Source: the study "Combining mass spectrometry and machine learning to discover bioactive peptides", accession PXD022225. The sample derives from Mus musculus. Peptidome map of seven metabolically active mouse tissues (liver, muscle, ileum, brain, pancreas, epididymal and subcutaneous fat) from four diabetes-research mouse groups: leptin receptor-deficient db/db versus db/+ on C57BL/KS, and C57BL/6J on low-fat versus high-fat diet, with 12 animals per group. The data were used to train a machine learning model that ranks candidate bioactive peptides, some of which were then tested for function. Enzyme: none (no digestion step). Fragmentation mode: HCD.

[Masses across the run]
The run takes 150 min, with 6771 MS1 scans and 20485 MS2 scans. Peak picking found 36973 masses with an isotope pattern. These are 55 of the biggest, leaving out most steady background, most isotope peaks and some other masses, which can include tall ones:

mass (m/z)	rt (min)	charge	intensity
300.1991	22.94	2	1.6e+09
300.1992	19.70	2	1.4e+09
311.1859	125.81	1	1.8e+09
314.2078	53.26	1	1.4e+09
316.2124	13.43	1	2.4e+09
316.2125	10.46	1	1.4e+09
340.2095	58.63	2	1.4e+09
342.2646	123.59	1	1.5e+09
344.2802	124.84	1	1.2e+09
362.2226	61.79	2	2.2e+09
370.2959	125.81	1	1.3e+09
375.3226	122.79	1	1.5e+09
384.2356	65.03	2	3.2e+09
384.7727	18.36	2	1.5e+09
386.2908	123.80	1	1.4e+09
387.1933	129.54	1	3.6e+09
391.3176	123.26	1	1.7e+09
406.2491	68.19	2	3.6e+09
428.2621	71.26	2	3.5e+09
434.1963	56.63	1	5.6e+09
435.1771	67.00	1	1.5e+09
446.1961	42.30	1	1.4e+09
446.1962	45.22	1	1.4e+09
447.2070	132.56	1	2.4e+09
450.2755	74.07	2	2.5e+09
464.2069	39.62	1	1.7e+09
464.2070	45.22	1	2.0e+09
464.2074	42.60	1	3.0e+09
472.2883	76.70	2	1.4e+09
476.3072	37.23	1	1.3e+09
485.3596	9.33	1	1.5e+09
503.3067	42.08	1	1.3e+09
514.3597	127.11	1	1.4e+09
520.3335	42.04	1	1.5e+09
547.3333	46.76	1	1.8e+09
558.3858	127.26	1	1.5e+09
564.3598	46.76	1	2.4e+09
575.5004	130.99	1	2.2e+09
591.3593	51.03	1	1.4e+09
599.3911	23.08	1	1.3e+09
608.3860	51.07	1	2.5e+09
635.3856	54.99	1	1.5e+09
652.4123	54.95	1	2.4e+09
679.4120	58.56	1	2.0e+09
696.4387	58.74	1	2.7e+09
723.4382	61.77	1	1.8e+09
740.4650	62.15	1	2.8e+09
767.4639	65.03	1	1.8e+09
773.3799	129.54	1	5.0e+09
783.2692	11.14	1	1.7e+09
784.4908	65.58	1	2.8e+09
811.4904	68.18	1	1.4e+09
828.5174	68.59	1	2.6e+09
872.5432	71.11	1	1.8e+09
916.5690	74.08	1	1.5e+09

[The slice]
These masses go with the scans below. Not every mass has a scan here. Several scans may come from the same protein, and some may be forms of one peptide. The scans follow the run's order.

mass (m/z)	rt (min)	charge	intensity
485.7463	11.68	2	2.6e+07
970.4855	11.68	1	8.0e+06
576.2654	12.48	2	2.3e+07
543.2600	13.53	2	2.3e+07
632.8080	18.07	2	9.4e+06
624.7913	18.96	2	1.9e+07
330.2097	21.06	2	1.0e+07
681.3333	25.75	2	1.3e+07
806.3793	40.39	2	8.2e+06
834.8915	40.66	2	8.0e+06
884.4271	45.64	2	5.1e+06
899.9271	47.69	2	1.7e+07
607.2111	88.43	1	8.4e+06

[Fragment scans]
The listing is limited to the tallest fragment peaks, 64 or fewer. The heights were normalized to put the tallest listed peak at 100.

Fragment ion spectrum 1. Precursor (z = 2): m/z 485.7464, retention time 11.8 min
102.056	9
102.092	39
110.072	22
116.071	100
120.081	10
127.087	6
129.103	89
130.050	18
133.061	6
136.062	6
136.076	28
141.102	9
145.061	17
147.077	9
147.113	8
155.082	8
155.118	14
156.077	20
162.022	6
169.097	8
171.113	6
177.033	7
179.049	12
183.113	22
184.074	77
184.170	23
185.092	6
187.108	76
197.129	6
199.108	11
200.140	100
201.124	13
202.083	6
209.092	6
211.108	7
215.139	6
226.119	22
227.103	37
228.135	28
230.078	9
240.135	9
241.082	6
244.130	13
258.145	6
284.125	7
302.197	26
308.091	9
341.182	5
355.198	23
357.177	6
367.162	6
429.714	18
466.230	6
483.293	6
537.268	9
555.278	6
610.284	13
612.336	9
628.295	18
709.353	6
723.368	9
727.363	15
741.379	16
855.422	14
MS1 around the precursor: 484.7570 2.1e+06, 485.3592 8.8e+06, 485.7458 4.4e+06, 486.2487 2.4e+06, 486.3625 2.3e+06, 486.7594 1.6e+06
Shortlist: {"KDPEGTVQP": "99%"}
Peak assignments:
y1 116.07
b2-NH3 227.10
b2-H2O 226.12
b6 628.30
b7 727.36
b8 855.42
b2 244.13
b6-H2O 610.28
int(GTV-H2O) 240.14
Imm-E 102.06
int(PEG) 284.13
int(GTV) 258.15
b7-H2O 709.35
b3 341.18

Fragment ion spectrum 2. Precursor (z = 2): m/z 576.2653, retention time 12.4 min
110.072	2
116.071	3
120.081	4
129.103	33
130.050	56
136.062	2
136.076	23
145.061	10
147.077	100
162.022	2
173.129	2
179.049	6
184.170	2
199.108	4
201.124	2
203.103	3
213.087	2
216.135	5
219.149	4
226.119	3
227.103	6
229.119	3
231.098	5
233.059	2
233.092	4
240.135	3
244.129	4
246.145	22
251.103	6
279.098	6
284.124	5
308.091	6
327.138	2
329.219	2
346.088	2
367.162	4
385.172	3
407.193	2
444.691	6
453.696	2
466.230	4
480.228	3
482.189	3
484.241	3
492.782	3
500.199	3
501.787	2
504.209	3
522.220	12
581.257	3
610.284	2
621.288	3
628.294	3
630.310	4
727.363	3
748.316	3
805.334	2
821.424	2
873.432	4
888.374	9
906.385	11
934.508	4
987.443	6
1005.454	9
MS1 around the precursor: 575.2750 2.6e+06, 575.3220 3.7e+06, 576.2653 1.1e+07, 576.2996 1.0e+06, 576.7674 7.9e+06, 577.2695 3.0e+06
Shortlist: {"YDKDPEGTVQ": "99%"}
Peak assignments:
y1 147.08
y1-NH3 130.05
Imm-Y 136.08
y2 246.15
b4 522.22
b8 906.39
b9 1005.45
b8-H2O 888.37
b2 279.10
int(PE) 227.10
a2 251.10
b9-H2O 987.44
b8-H2O 2+ 444.69
int(DK-CO) 216.14
int(PEG) 284.12
y8 873.43
int(PE-CO) 199.11
int(DK) 244.13
y6 630.31
y2-NH3 229.12
b6 748.32
int(PEGTV) 484.24
int(PEGT) 385.17
b4-H2O 504.21
b8 2+ 453.70
b3 407.19
int(TV) 201.12
int(DP) 213.09
b7 805.33
int(TV-CO) 173.13

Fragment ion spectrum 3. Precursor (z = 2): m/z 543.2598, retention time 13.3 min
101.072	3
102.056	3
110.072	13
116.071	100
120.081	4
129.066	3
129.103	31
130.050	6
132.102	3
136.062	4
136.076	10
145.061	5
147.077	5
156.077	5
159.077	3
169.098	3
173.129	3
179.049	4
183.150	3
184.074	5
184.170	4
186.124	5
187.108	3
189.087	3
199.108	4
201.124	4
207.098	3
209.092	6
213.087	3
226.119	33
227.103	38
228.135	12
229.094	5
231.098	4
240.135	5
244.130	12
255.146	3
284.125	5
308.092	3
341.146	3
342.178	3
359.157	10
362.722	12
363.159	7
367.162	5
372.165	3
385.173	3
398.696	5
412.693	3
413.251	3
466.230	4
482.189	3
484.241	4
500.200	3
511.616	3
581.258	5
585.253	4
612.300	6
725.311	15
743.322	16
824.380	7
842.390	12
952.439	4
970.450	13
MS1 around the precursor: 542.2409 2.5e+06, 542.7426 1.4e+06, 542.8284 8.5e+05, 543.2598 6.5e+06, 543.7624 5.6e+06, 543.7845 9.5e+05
Against scan 1, the neutral mass is about 115.03 Da heavier. The peaks in common include that scan's y1. Moved by the same mass: scan 1's b2 to 359.16 (b3 here), b6 to 743.32 (b7 here), b7 to 842.39 (b8 here), b8 to 970.45 (b9 here).
Shortlist: {"DKDPEGTVQP": "99%"}
Peak assignments:
y1 116.07
b2-NH3 227.10
b2-H2O 226.12
b7 743.32
b7-H2O 725.31
b9 970.45
b8 842.39
int(VQ) 228.14
b2 244.13
b3 359.16
b8-H2O 824.38
b7-H2O 2+ 363.16
y6-H2O 612.30
b5-H2O 2+ 284.13
b5 585.25
int(TV) 201.12
b9-H2O 952.44
y5-NH3 484.24
b3-H2O 341.15
int(PEGT) 385.17
int(TV-CO) 173.13
int(GT) 159.08
b7 2+ 372.17
Imm-E 102.06
Imm-Q 101.07
b8-H2O 2+ 412.69
int(DP) 213.09

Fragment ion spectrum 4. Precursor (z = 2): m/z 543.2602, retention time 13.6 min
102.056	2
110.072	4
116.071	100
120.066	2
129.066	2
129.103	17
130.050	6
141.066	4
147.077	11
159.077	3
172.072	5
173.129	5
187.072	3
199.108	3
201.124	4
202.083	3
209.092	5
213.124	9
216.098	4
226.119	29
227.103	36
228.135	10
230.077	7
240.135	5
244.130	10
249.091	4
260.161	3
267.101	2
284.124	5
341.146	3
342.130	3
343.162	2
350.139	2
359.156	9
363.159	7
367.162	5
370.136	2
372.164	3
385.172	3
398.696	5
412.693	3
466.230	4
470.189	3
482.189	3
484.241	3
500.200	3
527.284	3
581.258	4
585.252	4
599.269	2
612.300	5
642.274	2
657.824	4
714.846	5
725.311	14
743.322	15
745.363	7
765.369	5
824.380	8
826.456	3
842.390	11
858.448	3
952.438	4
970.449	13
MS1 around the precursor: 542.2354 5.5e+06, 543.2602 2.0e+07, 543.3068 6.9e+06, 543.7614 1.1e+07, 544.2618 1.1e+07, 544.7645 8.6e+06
Same precursor as scan 3 and at about the same time. Shared peaks include that scan's b2, b3, b5, b7, b7 2+, b8, b9 and y1.
Shortlist: {"DKDPEGTVQP": "99%"}
Peak assignments:
y1 116.07
b2-NH3 227.10
b2-H2O 226.12
b7 743.32
b7-H2O 725.31
b9 970.45
b8 842.39
int(VQ) 228.14
b2 244.13
b3 359.16
b8-H2O 824.38
b7-H2O 2+ 363.16
y6-H2O 612.30
b5-H2O 2+ 284.12
int(TV-CO) 173.13
int(GT-H2O) 141.07
int(TV) 201.12
b9-H2O 952.44
b5 585.25
int(PEGT) 385.17
b8-H2O 2+ 412.69
y5-NH3 484.24
int(GT) 159.08
b3-H2O 341.15
b7 2+ 372.16
int(EG) 187.07
b3-NH3 342.13
b6 642.27
Imm-E 102.06

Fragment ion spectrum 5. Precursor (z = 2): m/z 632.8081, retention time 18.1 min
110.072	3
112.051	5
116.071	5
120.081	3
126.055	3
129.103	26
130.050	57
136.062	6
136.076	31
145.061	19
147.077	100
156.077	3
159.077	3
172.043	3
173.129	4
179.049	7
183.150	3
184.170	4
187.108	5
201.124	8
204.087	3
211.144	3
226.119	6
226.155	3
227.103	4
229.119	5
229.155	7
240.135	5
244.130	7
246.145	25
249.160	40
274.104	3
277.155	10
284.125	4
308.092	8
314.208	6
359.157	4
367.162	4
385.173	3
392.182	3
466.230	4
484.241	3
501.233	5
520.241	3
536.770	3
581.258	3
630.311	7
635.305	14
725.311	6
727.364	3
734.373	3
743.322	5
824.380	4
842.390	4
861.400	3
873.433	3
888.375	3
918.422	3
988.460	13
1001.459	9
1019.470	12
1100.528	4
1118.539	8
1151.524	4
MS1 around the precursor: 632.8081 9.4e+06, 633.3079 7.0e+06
Compared with scan 2, the neutral mass is about 113.09 Da heavier. The peaks in common include scan 2's y1, y2, y6 and y8. Shifted by that mass: that scan's b2 to 392.18 (b3 here), b4 to 635.31 (b5 here), b6 to 861.40 (b7 here), b7 to 918.42 (b8 here), b8 to 1019.47 (b9 here).
Shortlist: {"IYDKDPEGTVQ": "99%"}
Peak assignments:
y1 147.08
y1-NH3 130.05
a2 249.16
Imm-Y 136.08
y2 246.15
b5 635.31
y9 988.46
b9 1019.47
b2 277.16
b9-H2O 1001.46
int(TV) 201.12
b10 1118.54
int(DK) 244.13
y6 630.31
y2-NH3 229.12
b9-H2O 2+ 501.23
int(PE) 227.10
y10 1151.52
int(PEG) 284.13
b10-H2O 1100.53
int(DKD) 359.16
int(TV-CO) 173.13
b3 392.18
int(PEGTV) 484.24
b7 861.40
int(PEGT) 385.17
int(GT) 159.08
b8 918.42
y8 873.43

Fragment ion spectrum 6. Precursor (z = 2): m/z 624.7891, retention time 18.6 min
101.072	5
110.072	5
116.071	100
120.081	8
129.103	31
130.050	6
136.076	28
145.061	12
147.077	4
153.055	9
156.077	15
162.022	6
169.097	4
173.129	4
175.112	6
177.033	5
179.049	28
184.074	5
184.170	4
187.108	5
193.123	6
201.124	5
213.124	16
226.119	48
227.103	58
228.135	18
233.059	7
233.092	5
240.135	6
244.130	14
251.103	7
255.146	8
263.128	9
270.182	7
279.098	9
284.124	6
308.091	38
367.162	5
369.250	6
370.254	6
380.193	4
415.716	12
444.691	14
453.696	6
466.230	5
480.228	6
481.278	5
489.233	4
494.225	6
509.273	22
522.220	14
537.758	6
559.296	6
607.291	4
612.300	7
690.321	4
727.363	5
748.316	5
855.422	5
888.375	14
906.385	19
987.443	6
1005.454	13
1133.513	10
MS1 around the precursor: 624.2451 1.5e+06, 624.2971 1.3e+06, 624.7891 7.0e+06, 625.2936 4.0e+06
Compared with scan 2, the neutral mass is about 97.05 Da heavier. The peaks in common include scan 2's b2, b4, b6, b8, b8 2+ and b9. Moved by the same mass: that scan's y1 to 244.13 (y2 here), y6 to 727.36 (y7 here).
Shortlist: {"YDKDPEGTVQP": "99%"}
Peak assignments:
y1 116.07
y2-NH3 227.10
y2-H2O 226.12
Imm-Y 136.08
b8 906.39
int(VQ) 228.14
y2 244.13
b4 522.22
b8-H2O 2+ 444.69
b8-H2O 888.38
b9 1005.45
b10 1133.51
b2 279.10
a2 251.10
y6-H2O 612.30
b9-H2O 2+ 494.23
b8 2+ 453.70
int(PEG) 284.12
b9-H2O 987.44
y7 727.36
Imm-Q 101.07
b6 748.32
int(TV) 201.12
int(TV-CO) 173.13

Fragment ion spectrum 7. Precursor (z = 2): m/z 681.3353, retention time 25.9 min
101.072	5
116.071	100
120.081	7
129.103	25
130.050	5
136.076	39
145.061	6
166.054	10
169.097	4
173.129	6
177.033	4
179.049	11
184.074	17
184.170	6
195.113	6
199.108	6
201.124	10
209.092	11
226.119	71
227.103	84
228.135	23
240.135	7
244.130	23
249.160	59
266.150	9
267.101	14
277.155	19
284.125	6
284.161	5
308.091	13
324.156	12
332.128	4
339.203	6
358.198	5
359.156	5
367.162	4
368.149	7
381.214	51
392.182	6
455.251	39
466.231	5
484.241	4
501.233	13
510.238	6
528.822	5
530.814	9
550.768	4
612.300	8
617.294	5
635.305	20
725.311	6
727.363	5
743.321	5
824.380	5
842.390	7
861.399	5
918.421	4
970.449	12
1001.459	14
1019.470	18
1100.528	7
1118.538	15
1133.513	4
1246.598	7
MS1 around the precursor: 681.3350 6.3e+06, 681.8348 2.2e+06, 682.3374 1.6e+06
Relative to scan 5, this peptide measures about 97.05 Da heavier. Recurring here: scan 5's b2, b3, b5, b7, b8, b9 and b10. Moved by the same mass: scan 5's y1 to 244.13 (y2 here), y6 to 727.36 (y7 here).
Shortlist: {"IYDKDPEGTVQP": "99%"}
Peak assignments:
y1 116.07
y2-NH3 227.10
y2-H2O 226.12
a2 249.16
Imm-Y 136.08
y2 244.13
int(VQ) 228.14
b5 635.31
b2 277.16
b9 1019.47
b10 1118.54
b9-H2O 1001.46
b9-H2O 2+ 501.23
int(TV) 201.12
y6-H2O 612.30
b10-H2O 1100.53
y8 842.39
b11 1246.60
int(TV-CO) 173.13
b3 392.18
int(PEG) 284.13
b9 2+ 510.24
b7 861.40
Imm-Q 101.07
y7 727.36
b5-H2O 617.29
y8-H2O 824.38
int(DKD) 359.16
y5-NH3 484.24
b10-H2O 2+ 550.77
b8 918.42

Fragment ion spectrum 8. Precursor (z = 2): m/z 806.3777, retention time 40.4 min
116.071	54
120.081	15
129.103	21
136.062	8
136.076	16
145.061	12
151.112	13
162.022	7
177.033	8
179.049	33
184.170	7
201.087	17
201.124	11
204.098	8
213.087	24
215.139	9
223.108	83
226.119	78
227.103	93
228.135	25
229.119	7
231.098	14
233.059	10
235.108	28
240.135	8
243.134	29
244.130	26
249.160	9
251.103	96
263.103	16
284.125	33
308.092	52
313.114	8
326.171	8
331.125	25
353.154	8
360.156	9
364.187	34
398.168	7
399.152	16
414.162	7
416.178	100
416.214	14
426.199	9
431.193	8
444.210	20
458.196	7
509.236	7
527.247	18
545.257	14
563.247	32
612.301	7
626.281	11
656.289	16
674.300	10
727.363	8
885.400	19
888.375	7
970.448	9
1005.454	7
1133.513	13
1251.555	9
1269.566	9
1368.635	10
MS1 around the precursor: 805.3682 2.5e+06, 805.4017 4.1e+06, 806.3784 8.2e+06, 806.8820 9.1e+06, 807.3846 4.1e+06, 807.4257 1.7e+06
Compared with scan 7, the neutral mass is about 250.08 Da heavier. The peaks in common include scan 7's y1, y2 and y7. Shifted by that mass: that scan's b2 to 527.25 (b4 here), b5 to 885.40 (b7 here), b9 to 1269.57 (b11 here), b10 to 1368.64 (b12 here).
Shortlist: {"SYIYDKDPEGTVQP": "95%"}
Peak assignments:
b2 251.10
y2-NH3 227.10
a2 223.11
y2-H2O 226.12
y1 116.07
b3 364.19
int(PEG) 284.13
y2 244.13
b7 885.40
b4 527.25
Imm-Y 136.08
int(DPEG) 399.15
b11-H2O 2+ 626.28
b12 1368.64
b11-H2O 1251.56
b11 1269.57
y3-NH3 326.17
y7 727.36
b4-H2O 509.24
y6-H2O 612.30

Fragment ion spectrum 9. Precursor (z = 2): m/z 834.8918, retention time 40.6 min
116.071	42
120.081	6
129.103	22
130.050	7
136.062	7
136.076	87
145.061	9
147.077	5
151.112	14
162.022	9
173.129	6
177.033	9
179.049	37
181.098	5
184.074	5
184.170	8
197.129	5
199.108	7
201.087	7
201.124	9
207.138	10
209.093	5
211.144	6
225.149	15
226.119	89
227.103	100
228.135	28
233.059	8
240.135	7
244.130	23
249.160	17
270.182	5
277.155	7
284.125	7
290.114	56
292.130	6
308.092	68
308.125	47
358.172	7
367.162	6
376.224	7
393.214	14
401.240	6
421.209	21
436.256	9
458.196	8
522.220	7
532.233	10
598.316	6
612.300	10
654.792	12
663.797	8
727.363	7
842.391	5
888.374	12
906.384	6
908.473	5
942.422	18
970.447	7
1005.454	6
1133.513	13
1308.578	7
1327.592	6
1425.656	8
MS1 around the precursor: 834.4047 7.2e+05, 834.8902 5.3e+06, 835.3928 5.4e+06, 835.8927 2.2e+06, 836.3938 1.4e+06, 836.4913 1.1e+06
Against scan 8, the neutral mass is about 57.03 Da heavier. Recurring here: scan 8's y1, y2 and y7. Moved by the same mass: scan 8's b2 to 308.13 (b3 here), b3 to 421.21 (b4 here), b7 to 942.42 (b8 here), b12 to 1425.66 (b13 here).
Shortlist: {"GSYIYDKDPEGTVQP": "99%"}
Peak assignments:
y2-NH3 227.10
y2-H2O 226.12
Imm-Y 136.08
b3-H2O 290.11
b3 308.13
y1 116.07
int(VQ) 228.14
y2 244.13
b4 421.21
b8 942.42
int(YI-CO) 249.16
a4 393.21
b12-H2O 2+ 654.79
y6-H2O 612.30
b2 145.06
int(TV) 201.12
b12 2+ 663.80
b13 1425.66
y7 727.36
int(YI) 277.16
b12-H2O 1308.58
int(PEG) 284.13
int(YDKD) 522.22
int(TV-CO) 173.13
y8 842.39

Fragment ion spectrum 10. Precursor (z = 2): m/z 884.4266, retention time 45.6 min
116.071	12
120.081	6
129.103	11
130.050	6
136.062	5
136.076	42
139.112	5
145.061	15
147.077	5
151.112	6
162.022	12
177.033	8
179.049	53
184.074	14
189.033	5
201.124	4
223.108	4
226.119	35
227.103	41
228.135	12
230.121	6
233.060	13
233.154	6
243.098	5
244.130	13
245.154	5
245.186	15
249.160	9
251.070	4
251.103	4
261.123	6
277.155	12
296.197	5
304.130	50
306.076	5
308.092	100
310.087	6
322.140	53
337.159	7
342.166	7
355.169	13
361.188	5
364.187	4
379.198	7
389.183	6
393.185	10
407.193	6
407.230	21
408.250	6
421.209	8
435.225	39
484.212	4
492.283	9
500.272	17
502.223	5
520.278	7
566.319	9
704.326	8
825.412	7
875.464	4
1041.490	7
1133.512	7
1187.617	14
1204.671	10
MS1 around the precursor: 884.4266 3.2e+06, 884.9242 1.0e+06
Compared with scan 9, the neutral mass is about 99.07 Da heavier. Recurring here: that scan's y1. Moved by the same mass: that scan's b2 to 244.13 (b3 here), b3 to 407.19 (b4 here), b4 to 520.28 (b5 here), b8 to 1041.49 (b9 here).
Shortlist: {"VGSYIYDKDPEGTVQP": "90%"}
Peak assignments:
Imm-Y 136.08
y2-NH3 227.10
b3-H2O 226.12
b3 244.13
y1 116.07
a2 129.10
a5 492.28
b13-H2O 2+ 704.33
int(GSYI) 421.21
b5 520.28
a4 379.20
b9 1041.49
b4-H2O 389.18
b4 407.19
int(SYI) 364.19

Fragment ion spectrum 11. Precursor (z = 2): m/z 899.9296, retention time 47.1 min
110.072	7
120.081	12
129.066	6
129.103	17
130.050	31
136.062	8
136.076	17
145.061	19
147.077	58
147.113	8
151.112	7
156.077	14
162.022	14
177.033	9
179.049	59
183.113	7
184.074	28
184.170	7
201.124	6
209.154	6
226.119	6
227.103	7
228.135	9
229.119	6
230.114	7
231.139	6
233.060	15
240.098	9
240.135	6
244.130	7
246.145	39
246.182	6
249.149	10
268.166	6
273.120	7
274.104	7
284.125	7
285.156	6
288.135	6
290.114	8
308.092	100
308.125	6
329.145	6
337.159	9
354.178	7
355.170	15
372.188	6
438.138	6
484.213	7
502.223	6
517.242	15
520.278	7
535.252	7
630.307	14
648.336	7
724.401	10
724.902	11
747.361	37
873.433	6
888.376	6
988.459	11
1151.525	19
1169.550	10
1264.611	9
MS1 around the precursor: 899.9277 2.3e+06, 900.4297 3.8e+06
Compared with scan 5, the neutral mass is about 534.24 Da heavier. Recurring here: that scan's y1, y2, y6, y8, y9 and y10. Moved by the same mass: scan 5's b5 to 1169.55 (b11 here).
Shortlist: {"GAVGSYIYDKDPEGTVQ": "99%"}
Peak assignments:
y1 147.08
y2 246.15
y1-NH3 130.05
y10 1151.53
Imm-Y 136.08
b6-H2O 517.24
y6 630.31
y9 988.46
b11 1169.55
b3 228.14
y11 1264.61
int(GSY-H2O) 290.11
int(PEG) 284.13
b6 535.25
int(IYDK) 520.28
b5-H2O 354.18
b7 648.34
int(VGS) 244.13
y2-NH3 229.12
b2 129.07
y8 873.43
b4 285.16
b5 372.19
int(VGS-H2O) 226.12
int(GSY) 308.13

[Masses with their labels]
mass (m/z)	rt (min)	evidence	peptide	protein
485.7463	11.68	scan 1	KDPEGTVQP	Crip2
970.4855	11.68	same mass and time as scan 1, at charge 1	KDPEGTVQP	Crip2
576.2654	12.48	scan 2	YDKDPEGTVQ	Crip2
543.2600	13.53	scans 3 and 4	DKDPEGTVQP	Crip2
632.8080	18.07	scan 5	IYDKDPEGTVQ	Crip2
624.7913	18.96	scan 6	YDKDPEGTVQP	Crip2
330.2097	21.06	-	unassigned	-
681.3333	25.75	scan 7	IYDKDPEGTVQP	Crip2
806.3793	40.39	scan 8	SYIYDKDPEGTVQP	Crip2
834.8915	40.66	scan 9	GSYIYDKDPEGTVQP	Crip2
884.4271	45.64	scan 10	VGSYIYDKDPEGTVQP	Crip2
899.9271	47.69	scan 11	GAVGSYIYDKDPEGTVQ	Crip2
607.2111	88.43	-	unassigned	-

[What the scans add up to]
- Scans 1, 2, 3, 4, 5, 6, 7, 8, 9, 10 and 11: 10 peptides of Cysteine-rich protein 2 (Crip2, Q9DCT8). These scans cover residues 191-208 of its 208 residues.